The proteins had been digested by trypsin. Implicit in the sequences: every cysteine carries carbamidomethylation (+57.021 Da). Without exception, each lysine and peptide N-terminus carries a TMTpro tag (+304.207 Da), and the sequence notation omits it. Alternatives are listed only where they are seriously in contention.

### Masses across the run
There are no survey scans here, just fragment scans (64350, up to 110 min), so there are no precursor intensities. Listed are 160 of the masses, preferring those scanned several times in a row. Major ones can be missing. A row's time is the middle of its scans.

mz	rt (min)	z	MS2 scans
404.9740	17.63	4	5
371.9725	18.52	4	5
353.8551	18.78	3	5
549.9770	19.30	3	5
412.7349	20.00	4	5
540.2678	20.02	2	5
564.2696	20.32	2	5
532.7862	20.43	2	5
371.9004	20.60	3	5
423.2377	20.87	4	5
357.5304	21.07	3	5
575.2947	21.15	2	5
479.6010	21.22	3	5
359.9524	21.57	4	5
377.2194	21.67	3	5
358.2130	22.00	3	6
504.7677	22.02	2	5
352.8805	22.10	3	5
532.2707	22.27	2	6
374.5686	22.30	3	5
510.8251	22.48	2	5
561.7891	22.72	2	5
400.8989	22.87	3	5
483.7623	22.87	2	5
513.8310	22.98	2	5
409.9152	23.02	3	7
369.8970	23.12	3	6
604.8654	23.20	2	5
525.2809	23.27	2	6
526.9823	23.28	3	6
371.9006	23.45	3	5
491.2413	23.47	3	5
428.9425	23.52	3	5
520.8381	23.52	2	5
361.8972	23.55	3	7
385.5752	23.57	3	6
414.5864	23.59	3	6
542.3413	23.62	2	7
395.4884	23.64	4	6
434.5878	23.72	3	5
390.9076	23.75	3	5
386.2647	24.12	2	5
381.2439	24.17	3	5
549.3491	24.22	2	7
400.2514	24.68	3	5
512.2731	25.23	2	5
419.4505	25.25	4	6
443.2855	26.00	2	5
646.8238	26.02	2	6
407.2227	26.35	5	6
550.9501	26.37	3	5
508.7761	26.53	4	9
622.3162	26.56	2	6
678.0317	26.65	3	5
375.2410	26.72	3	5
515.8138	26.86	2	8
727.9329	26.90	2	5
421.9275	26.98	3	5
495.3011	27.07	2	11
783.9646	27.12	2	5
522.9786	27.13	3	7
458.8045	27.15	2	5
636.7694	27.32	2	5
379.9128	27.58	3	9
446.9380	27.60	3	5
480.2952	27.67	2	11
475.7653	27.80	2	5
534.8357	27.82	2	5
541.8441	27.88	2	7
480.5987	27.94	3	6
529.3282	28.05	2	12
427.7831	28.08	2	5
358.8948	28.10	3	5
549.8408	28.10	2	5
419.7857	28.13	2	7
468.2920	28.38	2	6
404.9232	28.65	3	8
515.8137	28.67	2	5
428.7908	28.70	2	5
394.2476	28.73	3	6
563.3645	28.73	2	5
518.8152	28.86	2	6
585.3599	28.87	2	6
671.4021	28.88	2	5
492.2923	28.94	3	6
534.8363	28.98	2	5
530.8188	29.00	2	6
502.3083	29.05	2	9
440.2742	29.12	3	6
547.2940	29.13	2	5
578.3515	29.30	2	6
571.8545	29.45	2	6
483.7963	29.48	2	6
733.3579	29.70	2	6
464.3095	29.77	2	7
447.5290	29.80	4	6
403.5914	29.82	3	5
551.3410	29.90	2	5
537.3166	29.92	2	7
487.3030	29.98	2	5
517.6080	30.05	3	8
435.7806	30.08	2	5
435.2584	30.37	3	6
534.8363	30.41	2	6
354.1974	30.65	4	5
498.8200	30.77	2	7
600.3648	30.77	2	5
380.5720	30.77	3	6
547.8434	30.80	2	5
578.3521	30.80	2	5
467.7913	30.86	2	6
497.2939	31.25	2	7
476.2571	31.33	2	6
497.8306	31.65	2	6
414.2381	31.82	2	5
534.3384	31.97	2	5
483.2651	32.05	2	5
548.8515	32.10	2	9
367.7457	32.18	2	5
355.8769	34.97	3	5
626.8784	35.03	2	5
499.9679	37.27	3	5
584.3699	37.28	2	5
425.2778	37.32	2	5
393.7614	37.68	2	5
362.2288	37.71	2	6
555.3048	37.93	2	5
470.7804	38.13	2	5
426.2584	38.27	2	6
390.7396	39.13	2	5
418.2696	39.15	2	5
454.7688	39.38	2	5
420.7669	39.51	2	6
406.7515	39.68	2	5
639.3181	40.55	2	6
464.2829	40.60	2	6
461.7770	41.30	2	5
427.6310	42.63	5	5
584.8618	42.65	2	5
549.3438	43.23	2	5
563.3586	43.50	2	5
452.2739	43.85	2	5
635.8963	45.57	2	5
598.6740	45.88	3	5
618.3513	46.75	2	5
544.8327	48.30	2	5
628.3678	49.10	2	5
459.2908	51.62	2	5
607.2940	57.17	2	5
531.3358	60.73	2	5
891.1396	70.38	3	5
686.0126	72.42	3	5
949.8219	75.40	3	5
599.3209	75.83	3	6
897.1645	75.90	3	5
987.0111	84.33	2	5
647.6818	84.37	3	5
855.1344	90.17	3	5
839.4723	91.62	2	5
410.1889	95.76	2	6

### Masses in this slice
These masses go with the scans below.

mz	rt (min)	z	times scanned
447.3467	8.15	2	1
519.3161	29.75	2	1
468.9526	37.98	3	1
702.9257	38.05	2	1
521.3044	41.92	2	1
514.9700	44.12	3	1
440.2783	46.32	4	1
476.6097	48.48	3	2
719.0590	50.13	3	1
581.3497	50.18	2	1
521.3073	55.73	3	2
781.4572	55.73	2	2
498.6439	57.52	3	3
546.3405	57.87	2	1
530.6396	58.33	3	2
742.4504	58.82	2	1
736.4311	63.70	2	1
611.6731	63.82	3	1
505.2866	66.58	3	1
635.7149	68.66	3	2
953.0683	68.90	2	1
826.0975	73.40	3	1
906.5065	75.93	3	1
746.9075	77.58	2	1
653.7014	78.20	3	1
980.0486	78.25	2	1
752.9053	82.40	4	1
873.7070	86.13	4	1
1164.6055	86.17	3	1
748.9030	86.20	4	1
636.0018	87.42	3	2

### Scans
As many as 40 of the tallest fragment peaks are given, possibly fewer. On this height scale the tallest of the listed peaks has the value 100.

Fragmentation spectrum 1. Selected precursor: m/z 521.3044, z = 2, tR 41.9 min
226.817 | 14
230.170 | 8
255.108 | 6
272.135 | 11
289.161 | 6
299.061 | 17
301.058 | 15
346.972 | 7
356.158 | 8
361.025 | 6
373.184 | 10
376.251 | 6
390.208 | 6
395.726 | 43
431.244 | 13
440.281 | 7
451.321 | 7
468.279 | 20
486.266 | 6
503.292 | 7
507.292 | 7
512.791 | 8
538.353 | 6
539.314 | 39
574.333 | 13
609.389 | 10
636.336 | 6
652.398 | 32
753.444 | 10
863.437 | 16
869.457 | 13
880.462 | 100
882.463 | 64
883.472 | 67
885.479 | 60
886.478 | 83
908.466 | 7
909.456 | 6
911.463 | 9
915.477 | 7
Fragment matches: b2 (539.31); b3 (652.40); b1 (468.28); y6 (574.33); y3-NH3 (272.14); y4-NH3 (373.18); b4 (753.44); parent-NH3 2+ (512.79); a1 (440.28); y5 (503.29); y5-NH3 (486.27); y3 (289.16); y4 (390.21)
Candidates:
  YALTGGR, probability 98%

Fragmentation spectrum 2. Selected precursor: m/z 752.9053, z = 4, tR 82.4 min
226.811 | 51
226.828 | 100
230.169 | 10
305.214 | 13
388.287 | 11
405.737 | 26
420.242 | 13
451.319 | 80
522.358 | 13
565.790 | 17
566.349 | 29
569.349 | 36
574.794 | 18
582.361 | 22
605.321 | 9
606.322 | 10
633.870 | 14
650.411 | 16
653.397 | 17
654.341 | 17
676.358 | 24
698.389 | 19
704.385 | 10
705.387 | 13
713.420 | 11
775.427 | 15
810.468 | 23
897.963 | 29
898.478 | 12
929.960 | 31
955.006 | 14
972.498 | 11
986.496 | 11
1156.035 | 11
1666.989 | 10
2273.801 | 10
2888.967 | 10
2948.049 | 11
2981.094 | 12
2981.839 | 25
Fragment matches: y1 (451.32); b4 2+ (569.35); b10 2+ (929.96); y2 (566.35); y4 2+ (405.74); y4 (810.47); b6 2+ (698.39); b5 2+ (633.87); intact tag (305.21); b3 (705.39); b1 (420.24); y3 (713.42); b11 2+ (986.50); b2 (606.32)
Candidates:
  DWVKEEM(ox)NSDLLNPFDK, probability 90%

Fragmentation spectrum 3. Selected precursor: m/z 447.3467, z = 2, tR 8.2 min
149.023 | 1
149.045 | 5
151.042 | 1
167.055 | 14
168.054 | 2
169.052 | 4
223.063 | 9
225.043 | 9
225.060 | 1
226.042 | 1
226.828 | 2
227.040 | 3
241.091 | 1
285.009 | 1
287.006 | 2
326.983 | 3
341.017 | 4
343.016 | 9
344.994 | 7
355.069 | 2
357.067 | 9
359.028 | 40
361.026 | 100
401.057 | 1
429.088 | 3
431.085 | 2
Fragment matches: -
Candidates: unknown

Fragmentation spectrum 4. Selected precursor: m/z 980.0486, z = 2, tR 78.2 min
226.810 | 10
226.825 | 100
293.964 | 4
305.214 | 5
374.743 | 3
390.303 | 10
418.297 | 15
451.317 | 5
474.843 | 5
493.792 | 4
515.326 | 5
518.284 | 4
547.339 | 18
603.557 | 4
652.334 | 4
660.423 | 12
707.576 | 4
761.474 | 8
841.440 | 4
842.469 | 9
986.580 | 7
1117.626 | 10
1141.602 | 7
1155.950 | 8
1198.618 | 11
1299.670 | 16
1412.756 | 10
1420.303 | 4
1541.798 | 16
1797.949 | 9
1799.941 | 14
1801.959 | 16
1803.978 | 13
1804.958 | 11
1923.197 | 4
Fragment matches: b2 (547.34); y12 (1299.67); y14 (1541.80); b1 (418.30); b3 (660.42); y11 (1198.62); b8 (1117.63); a1 (390.30); y13 (1412.76); y7 (842.47); b4 (761.47); b7 (986.58); y10 (1141.60); y4 (515.33); intact tag (305.21)
Candidates:
  IEITGPAMPTEVQLR, probability 99%

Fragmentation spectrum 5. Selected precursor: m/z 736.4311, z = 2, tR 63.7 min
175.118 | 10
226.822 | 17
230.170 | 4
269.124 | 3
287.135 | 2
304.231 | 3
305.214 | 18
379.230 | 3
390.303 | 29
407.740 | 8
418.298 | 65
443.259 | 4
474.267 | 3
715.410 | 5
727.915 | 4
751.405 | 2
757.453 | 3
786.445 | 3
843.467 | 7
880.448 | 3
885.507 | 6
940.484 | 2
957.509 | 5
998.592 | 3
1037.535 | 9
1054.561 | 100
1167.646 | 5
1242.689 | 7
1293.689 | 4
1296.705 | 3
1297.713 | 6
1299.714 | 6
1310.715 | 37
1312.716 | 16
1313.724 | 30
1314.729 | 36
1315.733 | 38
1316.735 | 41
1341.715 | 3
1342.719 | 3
Fragment matches: y11 (1054.56); b1 (418.30); a1 (390.30); intact tag (305.21); y1 (175.12); y11-NH3 (1037.54); y9 (843.47); b7 (885.51); y10 (957.51); y7 (715.41); parent-NH3 2+ (727.92); y4 (474.27); b8 (998.59); y8 (786.45); int PNG (269.12); b5 (757.45); y10-NH3 (940.48); y2-NH3 (287.14)
Candidates:
  LPNGAGALGIER, probability 99%

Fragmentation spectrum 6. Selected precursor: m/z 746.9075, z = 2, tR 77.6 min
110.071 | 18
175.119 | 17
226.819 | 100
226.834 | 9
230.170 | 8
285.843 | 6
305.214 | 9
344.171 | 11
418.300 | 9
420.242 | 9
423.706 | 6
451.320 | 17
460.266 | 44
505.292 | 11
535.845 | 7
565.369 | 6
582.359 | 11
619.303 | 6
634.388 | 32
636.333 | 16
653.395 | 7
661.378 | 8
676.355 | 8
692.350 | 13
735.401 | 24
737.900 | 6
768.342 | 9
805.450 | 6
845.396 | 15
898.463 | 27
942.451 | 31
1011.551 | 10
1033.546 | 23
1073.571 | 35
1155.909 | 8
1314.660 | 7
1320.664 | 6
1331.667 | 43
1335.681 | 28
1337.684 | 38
Fragment matches: y3 (460.27); y9 (1073.57); b7 (1033.55); y1 (175.12); b4 (692.35); y2-NH3 (344.17); b1 (420.24); intact tag (305.21); parent-H2O 2+ (737.90)
Candidates:
  DGSQLLDVWR, probability 99%

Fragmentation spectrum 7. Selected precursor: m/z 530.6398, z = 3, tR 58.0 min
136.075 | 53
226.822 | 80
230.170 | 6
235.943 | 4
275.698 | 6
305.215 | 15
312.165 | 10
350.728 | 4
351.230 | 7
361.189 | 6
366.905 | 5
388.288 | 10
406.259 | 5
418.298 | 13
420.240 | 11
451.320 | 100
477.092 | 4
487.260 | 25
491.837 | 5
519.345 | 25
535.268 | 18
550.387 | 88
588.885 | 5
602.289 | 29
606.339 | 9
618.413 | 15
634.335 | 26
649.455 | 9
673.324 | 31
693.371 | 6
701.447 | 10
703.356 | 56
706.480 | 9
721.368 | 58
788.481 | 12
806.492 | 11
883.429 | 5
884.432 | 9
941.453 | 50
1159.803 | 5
Fragment matches: y1 (451.32); y2 (550.39); b4 (721.37); b4-H2O (703.36); imm. Y (136.08); b6 (941.45); b3 (634.34); b2 (535.27); intact tag (305.22); b1 (420.24); y4 (706.48); y3 (649.46); a3 (606.34); b5 (884.43); a4 (693.37); y2 2+ (275.70)
Candidates:
  DS(fo)VSYGVVK, probability 90%

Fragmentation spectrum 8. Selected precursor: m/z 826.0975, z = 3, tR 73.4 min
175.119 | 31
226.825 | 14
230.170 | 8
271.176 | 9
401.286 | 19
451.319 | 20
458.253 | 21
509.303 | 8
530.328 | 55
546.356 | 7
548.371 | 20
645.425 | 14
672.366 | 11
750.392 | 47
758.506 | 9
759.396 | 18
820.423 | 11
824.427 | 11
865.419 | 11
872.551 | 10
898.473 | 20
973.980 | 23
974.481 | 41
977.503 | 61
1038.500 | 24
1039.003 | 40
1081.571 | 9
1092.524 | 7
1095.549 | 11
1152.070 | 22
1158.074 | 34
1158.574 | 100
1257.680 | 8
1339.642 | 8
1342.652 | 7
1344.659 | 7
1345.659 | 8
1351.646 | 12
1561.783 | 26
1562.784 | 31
Fragment matches: y9 (977.50); y4 (530.33); b11 2+ (750.39); b16 2+ 13C (974.48); b17 2+ 13C (1039.00); y15 13C (1562.78); y1 (175.12); y15 (1561.78); b17 2+ (1038.50); b16 2+ (973.98); b5 2+ (458.25); b5-NH3 (898.47); y3 (401.29); b4 (759.40); y13 (1351.65); b3 (672.37); parent-NH3 3+ (820.42); y2-NH3 (271.18); b2 (509.30); y10 (1092.52)
Candidates:
  GFYSRPISATDFAGGDEIIR, probability 99%

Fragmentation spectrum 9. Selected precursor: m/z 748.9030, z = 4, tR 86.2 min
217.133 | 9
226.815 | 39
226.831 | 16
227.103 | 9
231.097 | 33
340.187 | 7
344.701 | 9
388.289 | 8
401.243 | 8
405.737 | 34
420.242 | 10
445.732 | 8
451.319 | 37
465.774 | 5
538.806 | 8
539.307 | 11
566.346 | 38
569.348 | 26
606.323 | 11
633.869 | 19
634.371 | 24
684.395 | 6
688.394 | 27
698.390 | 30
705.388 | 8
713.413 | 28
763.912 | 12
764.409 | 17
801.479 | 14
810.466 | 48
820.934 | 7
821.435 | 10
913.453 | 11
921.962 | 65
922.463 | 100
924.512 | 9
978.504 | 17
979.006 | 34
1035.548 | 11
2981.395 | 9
Relative to scan 2, this peptide measures about 16.01 Da lighter. Shared peaks include scan 2's b4 2+, b5 2+, b6 2+, y1, y2, y3, y4 and y4 2+. Moved by the same mass, divided by the ion's charge: scan 2's b10 2+ to 921.96, b11 2+ to 978.50.
Fragment matches: b10 2+ 13C (922.46); b10 2+ (921.96); y4 (810.47); y2 (566.35); y1 (451.32); y4 2+ (405.74); b11 2+ 13C (979.01); b6 2+ (698.39); y3 (713.41); b4 2+ (569.35); b5 2+ 13C (634.37); b5 2+ (633.87); b11 2+ (978.50); b7 2+ 13C (764.41); b7 2+ (763.91); b10-NH3 2+ (913.45); b2 (606.32); b1 (420.24); b8 2+ 13C (821.44); y5 (924.51); b3 (705.39); b8 2+ (820.93)
Candidates:
  DWVKEEMNSDLLNPFDK, probability 99%

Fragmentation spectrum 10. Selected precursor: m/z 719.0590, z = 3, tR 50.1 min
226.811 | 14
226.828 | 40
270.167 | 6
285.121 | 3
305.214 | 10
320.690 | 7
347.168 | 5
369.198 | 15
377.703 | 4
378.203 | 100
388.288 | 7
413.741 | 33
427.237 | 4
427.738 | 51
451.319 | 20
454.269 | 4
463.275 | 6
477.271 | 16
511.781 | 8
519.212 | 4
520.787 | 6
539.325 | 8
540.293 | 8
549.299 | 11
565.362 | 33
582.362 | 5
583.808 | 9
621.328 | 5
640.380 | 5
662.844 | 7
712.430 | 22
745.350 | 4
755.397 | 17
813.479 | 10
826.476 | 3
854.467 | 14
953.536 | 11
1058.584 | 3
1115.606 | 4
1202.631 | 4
Fragment matches: b4 2+ (378.20); b5 2+ (427.74); y2 (565.36); y3 (712.43); y1 (451.32); b4 (755.40); b6 2+ (477.27); b4-H2O 2+ (369.20); b5 (854.47); b8 2+ (549.30); b6 (953.54); intact tag (305.21); y4 (813.48); b9-H2O 2+ (583.81); b2 (539.33); b7-H2O 2+ (511.78); b8-H2O 2+ (540.29); b3 2+ (320.69); b11-H2O 2+ (662.84); b7 2+ (520.79); b2 2+ (270.17); b10 2+ (621.33); y9 (1202.63); y8 (1115.61); y7 (1058.58); a5 (826.48)
Candidates:
  PHTDVVSGSGTTFNK, probability 99%

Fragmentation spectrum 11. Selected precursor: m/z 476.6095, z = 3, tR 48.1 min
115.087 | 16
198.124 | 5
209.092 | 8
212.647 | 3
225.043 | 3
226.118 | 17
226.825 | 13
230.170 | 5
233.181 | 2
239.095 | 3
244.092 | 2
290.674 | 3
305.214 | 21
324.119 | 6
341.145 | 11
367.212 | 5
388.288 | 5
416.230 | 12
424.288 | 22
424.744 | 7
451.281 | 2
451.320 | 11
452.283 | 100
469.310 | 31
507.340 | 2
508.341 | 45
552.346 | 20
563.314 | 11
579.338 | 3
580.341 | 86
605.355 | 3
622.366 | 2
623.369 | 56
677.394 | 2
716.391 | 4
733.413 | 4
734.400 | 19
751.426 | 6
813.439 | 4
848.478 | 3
Fragment matches: b1 (452.28); b2 (580.34); y3 (623.37); y2 (508.34); a1 (424.29); intact tag (305.21); a2 (552.35); y4-NH3 (734.40); int QP (226.12); y5-NH3 2+ (416.23); y1 (451.32); int PQD (341.15); b2-NH3 (563.31); y5 2+ (424.74); y4 (751.43); int QP-CO (198.12); y4-H2O 2+ (367.21); y4-H2O (733.41); y3-H2O (605.36); y5 (848.48); b3 (677.39); int QD (244.09)
Candidates:
  FQPQDGK, probability 99%

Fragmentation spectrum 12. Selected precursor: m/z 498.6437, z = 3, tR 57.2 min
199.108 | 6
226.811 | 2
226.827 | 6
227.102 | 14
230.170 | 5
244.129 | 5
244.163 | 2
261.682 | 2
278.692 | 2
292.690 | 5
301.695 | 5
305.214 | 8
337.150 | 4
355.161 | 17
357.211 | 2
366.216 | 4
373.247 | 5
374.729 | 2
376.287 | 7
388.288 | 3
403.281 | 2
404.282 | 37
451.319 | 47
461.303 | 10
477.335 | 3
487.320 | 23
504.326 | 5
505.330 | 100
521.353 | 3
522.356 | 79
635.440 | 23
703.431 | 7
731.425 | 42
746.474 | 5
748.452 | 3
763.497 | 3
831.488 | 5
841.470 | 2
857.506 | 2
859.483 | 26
Fragment matches: b2 (505.33); y2 (522.36); y1 (451.32); b4 (731.43); b1 (404.28); b5 (859.48); b2-H2O (487.32); y3 (635.44); int PEQ (355.16); int PE (227.10); intact tag (305.21); a4 (703.43); a1 (376.29); int TP (199.11); y4-NH3 (746.47); a5 (831.49); int PEQ-H2O (337.15); y4 (763.50); a2 (477.34); y2 2+ (261.68); b5-H2O (841.47)
Candidates:
  VTPEQLAK, probability 99%

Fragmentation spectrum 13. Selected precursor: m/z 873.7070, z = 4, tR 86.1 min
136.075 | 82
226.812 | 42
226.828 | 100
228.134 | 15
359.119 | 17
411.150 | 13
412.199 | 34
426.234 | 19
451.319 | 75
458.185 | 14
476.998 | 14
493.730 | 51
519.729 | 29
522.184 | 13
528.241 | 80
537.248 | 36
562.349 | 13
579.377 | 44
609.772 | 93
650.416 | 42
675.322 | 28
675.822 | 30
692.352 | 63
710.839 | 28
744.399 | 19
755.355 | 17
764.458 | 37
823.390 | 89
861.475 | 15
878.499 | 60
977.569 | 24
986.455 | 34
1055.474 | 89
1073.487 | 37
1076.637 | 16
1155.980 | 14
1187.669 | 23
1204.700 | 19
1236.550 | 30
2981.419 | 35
Fragment matches: b5 (823.39); b7-H2O (1055.47); imm. Y (136.08); y1 (451.32); b4 (692.35); y5 (878.50); y2 (579.38); y3 (650.42); y4 (764.46); b7 (1073.49); b6 (986.46); b8 (1236.55); b4-NH3 (675.32); y6 (977.57); y8-NH3 (1187.67); y8 (1204.70); int PTVQ (426.23); int QDD (359.12); y7 (1076.64); int VQ (228.13); y5-NH3 (861.48); int VQDD (458.19); y2-NH3 (562.35)
Candidates:
  SADNMYSYLALVQDDPTVQVVNNAQK, probability 99%

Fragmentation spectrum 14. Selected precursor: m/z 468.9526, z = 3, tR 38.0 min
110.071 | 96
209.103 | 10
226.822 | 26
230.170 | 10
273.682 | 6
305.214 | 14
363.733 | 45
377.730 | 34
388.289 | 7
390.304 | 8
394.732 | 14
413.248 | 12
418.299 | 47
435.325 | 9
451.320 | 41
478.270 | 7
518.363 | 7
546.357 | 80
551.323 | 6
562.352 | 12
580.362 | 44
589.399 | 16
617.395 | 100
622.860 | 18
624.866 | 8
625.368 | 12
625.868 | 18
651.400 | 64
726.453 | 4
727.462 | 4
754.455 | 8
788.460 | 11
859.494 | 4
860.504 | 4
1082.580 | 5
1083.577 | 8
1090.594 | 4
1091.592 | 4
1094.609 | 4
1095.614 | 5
Fragment matches: b3 (617.40); imm. H (110.07); b2 (546.36); y3 (651.40); b1 (418.30); y2 (580.36); y1 (451.32); b4 2+ (377.73); a3 (589.40); y4 2+ (394.73); intact tag (305.21); b5 2+ (413.25); y2-H2O (562.35); y4 (788.46); int AH (209.10); a1 (390.30); b4 (754.46); a2 (518.36); y5 13C (860.50); y5 (859.49); a4 (726.45)
Candidates:
  LQAHAEK, probability 99%

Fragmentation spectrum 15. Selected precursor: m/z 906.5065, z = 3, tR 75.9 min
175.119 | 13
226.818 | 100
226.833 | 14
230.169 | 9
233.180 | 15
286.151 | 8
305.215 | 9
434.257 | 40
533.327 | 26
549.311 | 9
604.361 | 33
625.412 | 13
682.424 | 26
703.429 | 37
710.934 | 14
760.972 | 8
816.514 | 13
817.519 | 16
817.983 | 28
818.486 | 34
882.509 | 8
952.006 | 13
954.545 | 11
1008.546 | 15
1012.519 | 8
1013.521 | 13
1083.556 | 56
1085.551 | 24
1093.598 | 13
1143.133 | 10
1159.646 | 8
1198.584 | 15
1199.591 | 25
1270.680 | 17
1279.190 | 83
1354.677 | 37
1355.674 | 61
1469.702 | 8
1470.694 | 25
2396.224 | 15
Fragment matches: y13 13C (1355.67); y10 (1083.56); b1 (434.26); b4 (703.43); y13 (1354.68); b10 2+ 13C (818.49); b3 (604.36); b10 2+ (817.98); b7 2+ (682.42); b2 (533.33); y11 (1198.58); b8 2+ (710.93); b5 (816.51); y1 (175.12); y4 (549.31); intact tag (305.22); y9 (1012.52); y2-NH3 (286.15); y14 (1469.70)
Candidates:
  EVAVIKDGVDAGGSYVFVQR, probability 99%

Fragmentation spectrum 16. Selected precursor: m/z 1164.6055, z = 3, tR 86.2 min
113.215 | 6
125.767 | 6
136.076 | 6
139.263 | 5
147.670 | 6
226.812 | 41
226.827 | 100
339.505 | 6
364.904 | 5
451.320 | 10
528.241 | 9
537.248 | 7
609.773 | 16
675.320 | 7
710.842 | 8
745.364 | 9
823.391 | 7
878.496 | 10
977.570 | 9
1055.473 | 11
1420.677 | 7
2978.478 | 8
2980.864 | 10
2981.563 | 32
The same neutral mass as scan 13, in a different charge state and at about the same time. Shared peaks include that scan's b5, y1, y5 and y6.
Fragment matches: b7-H2O (1055.47); y1 (451.32); y5 (878.50); y6 (977.57); b10 (1420.68); b5 (823.39); b4-NH3 (675.32); imm. Y (136.08)
Candidates:
  SADNMYSYLALVQDDPTVQVVNNAQK, probability 60%
  something unlisted, probability 40%

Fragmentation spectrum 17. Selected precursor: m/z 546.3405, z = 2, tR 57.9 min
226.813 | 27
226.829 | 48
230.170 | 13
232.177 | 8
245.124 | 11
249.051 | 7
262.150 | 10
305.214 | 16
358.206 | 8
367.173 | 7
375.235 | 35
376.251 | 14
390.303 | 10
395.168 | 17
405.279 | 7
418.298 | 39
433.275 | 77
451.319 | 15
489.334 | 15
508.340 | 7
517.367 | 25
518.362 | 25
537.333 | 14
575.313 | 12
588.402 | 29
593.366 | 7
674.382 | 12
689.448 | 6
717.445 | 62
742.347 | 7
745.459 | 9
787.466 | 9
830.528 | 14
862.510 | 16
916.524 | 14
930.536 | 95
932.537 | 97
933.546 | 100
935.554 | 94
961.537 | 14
Fragment matches: b4 (717.45); b1 (418.30); y3 (375.24); b3 (588.40); b2 (517.37); intact tag (305.21); parent-H2O 2+ (537.33); b5 (830.53); y6 (674.38); y5 (575.31); y2-NH3 (245.12); a1 (390.30); y2 (262.15); y3-NH3 (358.21); a4 (689.45)
Candidates:
  LVAEISR, probability 95%

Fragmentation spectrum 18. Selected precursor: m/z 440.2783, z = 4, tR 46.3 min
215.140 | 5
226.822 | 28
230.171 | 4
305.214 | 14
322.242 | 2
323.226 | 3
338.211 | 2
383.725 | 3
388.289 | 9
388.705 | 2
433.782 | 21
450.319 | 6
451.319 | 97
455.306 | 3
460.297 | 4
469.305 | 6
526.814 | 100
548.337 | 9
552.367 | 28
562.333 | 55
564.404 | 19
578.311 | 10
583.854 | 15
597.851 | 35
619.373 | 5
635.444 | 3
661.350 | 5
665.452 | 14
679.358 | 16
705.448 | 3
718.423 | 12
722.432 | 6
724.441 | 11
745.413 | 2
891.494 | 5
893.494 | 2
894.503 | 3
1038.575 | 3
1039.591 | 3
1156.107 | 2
Fragment matches: b4 2+ (526.81); y1 (451.32); b5 2+ (562.33); b6 2+ (597.85); b2 2+ (433.78); y2 (564.40); intact tag (305.21); b3 2+ (469.31); int KAD (619.37); b3-H2O 2+ (460.30); y3 (635.44)
Candidates:
  EKADAAIK, probability 98%

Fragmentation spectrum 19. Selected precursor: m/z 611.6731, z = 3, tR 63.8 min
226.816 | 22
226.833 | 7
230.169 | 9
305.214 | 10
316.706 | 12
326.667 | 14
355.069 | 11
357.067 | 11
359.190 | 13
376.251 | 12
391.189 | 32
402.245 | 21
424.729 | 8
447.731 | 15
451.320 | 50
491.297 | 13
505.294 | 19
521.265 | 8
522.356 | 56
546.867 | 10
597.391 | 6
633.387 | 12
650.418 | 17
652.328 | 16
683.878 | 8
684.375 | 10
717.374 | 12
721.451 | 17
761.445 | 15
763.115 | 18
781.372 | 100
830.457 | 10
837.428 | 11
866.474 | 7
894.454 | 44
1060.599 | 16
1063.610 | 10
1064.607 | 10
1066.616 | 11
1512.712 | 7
Fragment matches: b4 (781.37); y2 (522.36); y1 (451.32); b5 (894.45); b2 (505.29); y3 (650.42); y4 (721.45); b3 (652.33); b4-CH4SO (717.37); b1 (376.25); y3-NH3 (633.39); b5-CH4SO (830.46); intact tag (305.21)
Candidates:
  AEM(ox)ELFAAQAK, probability 99%

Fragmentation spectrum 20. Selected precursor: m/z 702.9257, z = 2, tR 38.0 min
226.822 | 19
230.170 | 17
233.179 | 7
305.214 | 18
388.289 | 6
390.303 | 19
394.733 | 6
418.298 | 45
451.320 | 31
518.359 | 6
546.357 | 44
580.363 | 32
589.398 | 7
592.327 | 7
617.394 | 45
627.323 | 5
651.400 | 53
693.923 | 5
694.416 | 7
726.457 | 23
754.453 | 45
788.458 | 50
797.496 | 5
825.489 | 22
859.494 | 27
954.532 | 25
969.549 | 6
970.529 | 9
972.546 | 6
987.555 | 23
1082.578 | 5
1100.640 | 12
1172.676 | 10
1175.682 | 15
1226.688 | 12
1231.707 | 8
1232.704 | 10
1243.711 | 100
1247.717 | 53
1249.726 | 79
The same neutral mass as scan 14, at another charge and at about the same time. Recurring here: that scan's b3, b4, y1, y2, y3, y4, y4 2+ and y5.
Fragment matches: y3 (651.40); y4 (788.46); b4 (754.45); b1 (418.30); b3 (617.39); b2 (546.36); y2 (580.36); y1 (451.32); y5 (859.49); b6 (954.53); y6 (987.56); a4 (726.46); b5 (825.49); a1 (390.30); intact tag (305.21); y6-NH3 (970.53); a3 (589.40); parent-NH3 2+ (694.42); y6-H2O (969.55); a2 (518.36); y4 2+ (394.73); parent-H2O 2+ (693.92); a5 (797.50)
Candidates:
  LQAHAEK, probability 99%

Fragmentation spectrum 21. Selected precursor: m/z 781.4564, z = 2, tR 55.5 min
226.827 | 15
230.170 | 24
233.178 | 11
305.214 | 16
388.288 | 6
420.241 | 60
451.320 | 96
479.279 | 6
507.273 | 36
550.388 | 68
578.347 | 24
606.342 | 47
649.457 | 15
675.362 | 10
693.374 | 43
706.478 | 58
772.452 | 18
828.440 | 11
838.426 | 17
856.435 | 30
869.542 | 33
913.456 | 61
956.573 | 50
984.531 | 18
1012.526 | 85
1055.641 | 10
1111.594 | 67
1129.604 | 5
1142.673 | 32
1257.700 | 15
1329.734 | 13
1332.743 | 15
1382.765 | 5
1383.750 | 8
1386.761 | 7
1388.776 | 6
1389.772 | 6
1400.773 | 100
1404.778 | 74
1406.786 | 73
Relative to scan 7, this peptide measures about 28.00 Da lighter. The peaks in common include scan 7's b1, y1, y2, y3 and y4. Shifted by that mass: that scan's b2 to 507.27, b3 to 606.34, b4 to 693.37, b5 to 856.44, b6 to 913.46.
Fragment matches: y1 (451.32); b7 (1012.53); y2 (550.39); b8 (1111.59); b6 (913.46); b1 (420.24); y4 (706.48); y6 (956.57); b3 (606.34); b4 (693.37); b2 (507.27); y5 (869.54); y8 (1142.67); b5 (856.44); a3 (578.35); a7 (984.53); parent-H2O 2+ (772.45); b5-H2O (838.43); intact tag (305.21); y3 (649.46); a5 (828.44); b4-H2O (675.36); y7 (1055.64); a2 (479.28)
Candidates:
  DSVSYGVVK, probability 99%

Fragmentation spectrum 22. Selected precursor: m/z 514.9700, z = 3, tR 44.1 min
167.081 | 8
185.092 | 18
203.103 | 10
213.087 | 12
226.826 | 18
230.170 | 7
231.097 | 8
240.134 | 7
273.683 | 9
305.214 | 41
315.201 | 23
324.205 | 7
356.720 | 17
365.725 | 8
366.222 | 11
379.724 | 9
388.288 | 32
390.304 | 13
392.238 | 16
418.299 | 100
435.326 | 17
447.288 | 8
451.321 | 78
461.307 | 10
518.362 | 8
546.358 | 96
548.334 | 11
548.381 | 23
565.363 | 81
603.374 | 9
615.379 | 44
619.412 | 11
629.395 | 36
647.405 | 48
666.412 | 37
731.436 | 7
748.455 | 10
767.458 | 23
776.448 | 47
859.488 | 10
Fragment matches: b1 (418.30); b2 (546.36); y2 (565.36); y1 (451.32); b3 (647.41); b4 (776.45); intact tag (305.21); y3 (666.41); b3-H2O (629.40); y4 (767.46); int TT-H2O (185.09); a1 (390.30); int TE-H2O (213.09); a3 (619.41); y2-NH3 (548.33); b5-H2O (859.49); int TT (203.10); a4 (748.46); int TE (231.10); a2 (518.36)
Candidates:
  LQTETTNK, probability 99%

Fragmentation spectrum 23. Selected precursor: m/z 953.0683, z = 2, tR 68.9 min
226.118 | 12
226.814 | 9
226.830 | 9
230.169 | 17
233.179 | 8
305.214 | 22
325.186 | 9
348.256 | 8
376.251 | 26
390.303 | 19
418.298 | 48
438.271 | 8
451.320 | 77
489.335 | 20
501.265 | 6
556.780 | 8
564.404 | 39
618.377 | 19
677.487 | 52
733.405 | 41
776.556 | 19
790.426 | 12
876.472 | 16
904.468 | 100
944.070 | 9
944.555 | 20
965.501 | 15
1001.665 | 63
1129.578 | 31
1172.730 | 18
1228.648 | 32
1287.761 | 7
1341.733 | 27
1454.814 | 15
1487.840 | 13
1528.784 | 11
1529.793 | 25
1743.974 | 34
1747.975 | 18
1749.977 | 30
Fragment matches: b6 (904.47); y1 (451.32); y6 (1001.67); y3 (677.49); b1 (418.30); b4 (733.41); y2 (564.40); b9 (1228.65); b8 (1129.58); b10 (1341.73); intact tag (305.21); b2 (489.34); parent-NH3 2+ (944.56); a1 (390.30); y4 (776.56); b3 (618.38); y8 (1172.73); a6 (876.47); b11 (1454.81); y11 (1487.84); b5 (790.43); int PQ (226.12); int PQV (325.19); parent-H2O 2+ (944.07); int PQVL (438.27); y9 (1287.76)
Candidates:
  IAEDGNPQVLIK, probability 99%

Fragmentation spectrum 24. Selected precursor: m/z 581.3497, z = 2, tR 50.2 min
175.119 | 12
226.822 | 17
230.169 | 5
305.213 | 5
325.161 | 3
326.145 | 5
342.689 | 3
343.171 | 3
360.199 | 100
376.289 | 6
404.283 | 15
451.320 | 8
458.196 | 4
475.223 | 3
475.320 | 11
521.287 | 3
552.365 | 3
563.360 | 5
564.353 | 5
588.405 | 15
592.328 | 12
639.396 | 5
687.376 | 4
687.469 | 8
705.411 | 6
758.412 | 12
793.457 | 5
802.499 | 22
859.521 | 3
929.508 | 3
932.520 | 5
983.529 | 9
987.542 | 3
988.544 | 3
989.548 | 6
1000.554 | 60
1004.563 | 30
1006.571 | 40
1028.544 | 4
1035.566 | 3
Fragment matches: y3 (360.20); b5 (802.50); b3 (588.41); b1 (404.28); y7 (758.41); y1 (175.12); b2 (475.32); b4 (687.47); a1 (376.29); intact tag (305.21); y6 (687.38); y4-NH3 (458.20); y3-NH3 (343.17); y4 (475.22); b6 (859.52)
Candidates:
  VALVDGQR, probability 99%

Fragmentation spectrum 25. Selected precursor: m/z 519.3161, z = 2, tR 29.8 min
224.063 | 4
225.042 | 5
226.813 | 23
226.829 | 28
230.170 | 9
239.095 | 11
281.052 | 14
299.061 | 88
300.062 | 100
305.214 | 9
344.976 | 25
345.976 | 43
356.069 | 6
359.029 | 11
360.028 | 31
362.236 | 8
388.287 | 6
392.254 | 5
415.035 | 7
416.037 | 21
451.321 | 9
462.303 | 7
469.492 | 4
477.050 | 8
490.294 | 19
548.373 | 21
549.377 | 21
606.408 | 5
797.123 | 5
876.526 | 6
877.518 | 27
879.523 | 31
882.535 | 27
Fragment matches: -
Candidates: no peptide assigned

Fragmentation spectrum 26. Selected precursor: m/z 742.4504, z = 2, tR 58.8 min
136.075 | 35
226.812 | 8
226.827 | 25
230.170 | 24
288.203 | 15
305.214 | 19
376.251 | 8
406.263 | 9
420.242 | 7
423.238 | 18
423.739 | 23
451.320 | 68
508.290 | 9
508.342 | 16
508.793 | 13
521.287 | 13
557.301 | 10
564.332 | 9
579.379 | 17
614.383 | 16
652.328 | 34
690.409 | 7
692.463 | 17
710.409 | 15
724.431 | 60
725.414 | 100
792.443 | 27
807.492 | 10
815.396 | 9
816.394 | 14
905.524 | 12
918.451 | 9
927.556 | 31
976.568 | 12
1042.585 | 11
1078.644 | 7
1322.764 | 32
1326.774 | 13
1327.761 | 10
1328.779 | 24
Fragment matches: y1 (451.32); b5 (792.44); intact tag (305.21); y3 (579.38); y4 (692.46); y2 (508.34); b6 (905.52); b7 (976.57); y5 (807.49); b1 (406.26); b3 (564.33); y8 (1078.64)
Candidates:
  TTGIDIAGK, probability 99%

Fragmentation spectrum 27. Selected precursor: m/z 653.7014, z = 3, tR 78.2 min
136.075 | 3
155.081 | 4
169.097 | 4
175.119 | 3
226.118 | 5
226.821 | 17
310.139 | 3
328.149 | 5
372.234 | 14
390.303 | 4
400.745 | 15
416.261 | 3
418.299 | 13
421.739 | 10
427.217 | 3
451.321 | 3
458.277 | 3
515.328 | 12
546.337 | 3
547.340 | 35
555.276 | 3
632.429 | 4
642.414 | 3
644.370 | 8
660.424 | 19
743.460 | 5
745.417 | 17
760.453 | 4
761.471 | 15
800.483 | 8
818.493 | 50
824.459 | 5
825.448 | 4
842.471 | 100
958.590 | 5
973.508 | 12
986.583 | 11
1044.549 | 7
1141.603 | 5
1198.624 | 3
The same neutral mass as scan 4, in a different charge state and at about the same time. The peaks in common include scan 4's b2, b3, b4, b7, y4, y7, y10 and y11.
Fragment matches: y7 (842.47); b5 (818.49); b2 (547.34); b3 (660.42); y6 (745.42); b4 (761.47); b1 (418.30); y8 (973.51); y4 (515.33); b7 (986.58); y7 2+ (421.74); y5 (644.37); b5-H2O (800.48); y9 (1044.55); b4-H2O (743.46); y7-H2O (824.46); y10 (1141.60); int PTE (328.15); a7 (958.59); int GPA (226.12); a3 (632.43); int PA (169.10); a1 (390.30); y7-NH3 (825.45); int GP (155.08); y1 (175.12); y3 (416.26); int PTEV (427.22); int PTE-H2O (310.14); int PTEVQ (555.28); y11 (1198.62); b3-H2O (642.41)
Candidates:
  IEITGPAMPTEVQLR, probability 99%

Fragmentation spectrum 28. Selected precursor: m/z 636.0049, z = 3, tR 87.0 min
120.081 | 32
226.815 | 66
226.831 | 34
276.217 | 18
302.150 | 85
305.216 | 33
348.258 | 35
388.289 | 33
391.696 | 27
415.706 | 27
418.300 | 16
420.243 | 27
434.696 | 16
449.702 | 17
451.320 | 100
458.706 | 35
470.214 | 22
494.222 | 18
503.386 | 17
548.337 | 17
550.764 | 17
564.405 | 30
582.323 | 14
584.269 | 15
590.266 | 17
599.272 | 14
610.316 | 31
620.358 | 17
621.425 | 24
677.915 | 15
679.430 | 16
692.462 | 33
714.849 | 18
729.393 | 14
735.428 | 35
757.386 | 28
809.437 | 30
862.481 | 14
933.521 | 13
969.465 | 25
Fragment matches: -
Candidates: no reliable match

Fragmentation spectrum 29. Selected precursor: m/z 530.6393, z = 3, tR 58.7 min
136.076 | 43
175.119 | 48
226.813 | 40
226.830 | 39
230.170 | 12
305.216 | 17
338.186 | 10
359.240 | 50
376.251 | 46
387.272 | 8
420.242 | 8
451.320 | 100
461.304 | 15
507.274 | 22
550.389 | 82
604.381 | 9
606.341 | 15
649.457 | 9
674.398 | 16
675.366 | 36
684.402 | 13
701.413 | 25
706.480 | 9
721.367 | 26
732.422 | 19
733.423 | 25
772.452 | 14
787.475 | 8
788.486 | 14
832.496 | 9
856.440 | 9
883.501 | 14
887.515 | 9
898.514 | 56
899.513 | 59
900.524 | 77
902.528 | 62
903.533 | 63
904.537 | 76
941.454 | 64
Same precursor as scan 7. A modification may sit on another residue here, which would move the fragments between the two sites. Recurring here: that scan's b1, b4, b6, y1, y2, y3 and y4.
Fragment matches: y1 (451.32); y2 (550.39); b6 (941.45); imm. Y (136.08); b4 (721.37); b2 (507.27); intact tag (305.22); b3 (606.34); y4 (706.48); y3 (649.46); b1 (420.24)
Candidates:
  DSVS(fo)YGVVK, probability 85%
  something unlisted, probability 15%

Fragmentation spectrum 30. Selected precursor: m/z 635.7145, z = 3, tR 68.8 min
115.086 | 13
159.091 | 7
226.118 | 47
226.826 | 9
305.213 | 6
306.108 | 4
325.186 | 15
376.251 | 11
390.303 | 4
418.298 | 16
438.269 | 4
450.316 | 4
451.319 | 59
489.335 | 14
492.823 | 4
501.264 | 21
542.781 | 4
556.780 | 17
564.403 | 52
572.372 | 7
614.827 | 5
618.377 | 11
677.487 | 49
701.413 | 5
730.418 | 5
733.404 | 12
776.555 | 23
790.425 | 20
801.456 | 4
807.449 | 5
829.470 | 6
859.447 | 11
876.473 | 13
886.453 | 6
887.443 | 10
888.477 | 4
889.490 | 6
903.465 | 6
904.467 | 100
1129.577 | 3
The same neutral mass as scan 23, in a different charge state and at about the same time. Shared peaks include scan 23's b4, b5, b6, b8, y1, y2, y3 and y4.
Fragment matches: b6 (904.47); y1 (451.32); y2 (564.40); y3 (677.49); int PQ (226.12); y4 (776.56); b5 (790.43); b1 (418.30); int PQV (325.19); b2 (489.34); a6 (876.47); b4 (733.40); b3 (618.38); b6-NH3 (887.44); intact tag (305.21); b6-H2O (886.45); int PQVL (438.27); y6-NH3 2+ (492.82); a1 (390.30); b8 (1129.58)
Candidates:
  IAEDGNPQVLIK, probability 99%
Another precursor seems to contribute: APVEQWSAGATGLGVR [z=3] - b3 (572.37); b4 (701.41); y8 (730.42); y9 (801.46); b5 (829.47)

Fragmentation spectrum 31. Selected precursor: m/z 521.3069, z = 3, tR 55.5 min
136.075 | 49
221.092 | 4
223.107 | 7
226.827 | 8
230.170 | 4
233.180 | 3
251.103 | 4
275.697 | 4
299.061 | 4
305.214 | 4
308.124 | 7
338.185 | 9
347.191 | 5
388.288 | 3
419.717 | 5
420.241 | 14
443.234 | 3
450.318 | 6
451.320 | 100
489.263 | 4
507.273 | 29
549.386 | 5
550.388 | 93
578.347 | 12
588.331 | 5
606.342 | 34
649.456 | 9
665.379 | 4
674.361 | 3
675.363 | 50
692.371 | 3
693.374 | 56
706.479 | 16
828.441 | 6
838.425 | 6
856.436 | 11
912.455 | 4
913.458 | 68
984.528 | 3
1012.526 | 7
The same neutral mass as scan 21, at another charge and at about the same time. Shared peaks include scan 21's b4, b5, b6, b7, y1, y2, y3 and y4.
Fragment matches: y1 (451.32); y2 (550.39); b6 (913.46); b4 (693.37); b4-H2O (675.36); imm. Y (136.08); b3 (606.34); b2 (507.27); y4 (706.48); b1 (420.24); a3 (578.35); b5 (856.44); y3 (649.46); b7 (1012.53); int SYG (308.12); int SY-CO (223.11); a5 (828.44); b5-H2O (838.43); b3-H2O (588.33); a4 (665.38); y2 2+ (275.70); intact tag (305.21); int SY (251.10); int YG (221.09); b2-H2O (489.26); a7 (984.53)
Candidates:
  DSVSYGVVK, probability 99%

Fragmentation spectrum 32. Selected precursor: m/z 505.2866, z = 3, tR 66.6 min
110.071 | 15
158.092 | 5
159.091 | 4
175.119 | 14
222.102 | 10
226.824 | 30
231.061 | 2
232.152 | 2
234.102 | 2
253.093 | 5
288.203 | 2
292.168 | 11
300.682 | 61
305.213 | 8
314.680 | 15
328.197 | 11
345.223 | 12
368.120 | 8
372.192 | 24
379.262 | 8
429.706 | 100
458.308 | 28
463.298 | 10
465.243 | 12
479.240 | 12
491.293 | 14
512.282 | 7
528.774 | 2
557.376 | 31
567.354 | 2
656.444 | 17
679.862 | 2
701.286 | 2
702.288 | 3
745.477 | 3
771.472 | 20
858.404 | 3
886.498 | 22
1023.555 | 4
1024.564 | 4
Fragment matches: b4 2+ (429.71); y5 (557.38); y4 (458.31); b3 2+ (372.19); y8 (886.50); y7 (771.47); y6 (656.44); b2 2+ (314.68); imm. H (110.07); b1 (491.29); y1 (175.12); y3 (345.22); b5 2+ (479.24); y3-NH3 (328.20); a1 (463.30); intact tag (305.21); int HDD (368.12); y9 2+ (512.28); int HD (253.09); y1-NH3 (158.09); y9 13C (1024.56); y9 (1023.56); imm. W (159.09); b4 (858.40); int DD (231.06); y2 (288.20); b6 2+ (528.77)
Candidates:
  WHDDVVIGLR, probability 99%

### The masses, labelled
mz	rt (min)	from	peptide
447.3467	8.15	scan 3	unknown
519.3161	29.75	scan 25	unknown
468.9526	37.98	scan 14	LQAHAEK
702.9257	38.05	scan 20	LQAHAEK
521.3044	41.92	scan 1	YALTGGR
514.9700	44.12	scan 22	LQTETTNK
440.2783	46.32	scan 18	EKADAAIK
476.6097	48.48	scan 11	FQPQDGK
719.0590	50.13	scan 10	PHTDVVSGSGTTFNK
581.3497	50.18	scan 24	VALVDGQR
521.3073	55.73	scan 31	DSVSYGVVK
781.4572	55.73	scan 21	DSVSYGVVK
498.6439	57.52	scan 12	VTPEQLAK
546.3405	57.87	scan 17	LVAEISR
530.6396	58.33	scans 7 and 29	DS(fo)VSYGVVK
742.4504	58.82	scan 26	TTGIDIAGK
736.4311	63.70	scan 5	LPNGAGALGIER
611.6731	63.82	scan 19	AEM(ox)ELFAAQAK
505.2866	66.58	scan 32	WHDDVVIGLR
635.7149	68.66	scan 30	IAEDGNPQVLIK
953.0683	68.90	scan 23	IAEDGNPQVLIK
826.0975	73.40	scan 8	GFYSRPISATDFAGGDEIIR
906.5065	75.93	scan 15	EVAVIKDGVDAGGSYVFVQR
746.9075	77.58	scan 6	DGSQLLDVWR
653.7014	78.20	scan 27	IEITGPAMPTEVQLR
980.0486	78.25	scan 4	IEITGPAMPTEVQLR
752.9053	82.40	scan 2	DWVKEEM(ox)NSDLLNPFDK
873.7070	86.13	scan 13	SADNMYSYLALVQDDPTVQVVNNAQK
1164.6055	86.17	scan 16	SADNMYSYLALVQDDPTVQVVNNAQK (uncertain)
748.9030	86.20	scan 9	DWVKEEMNSDLLNPFDK
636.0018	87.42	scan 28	unknown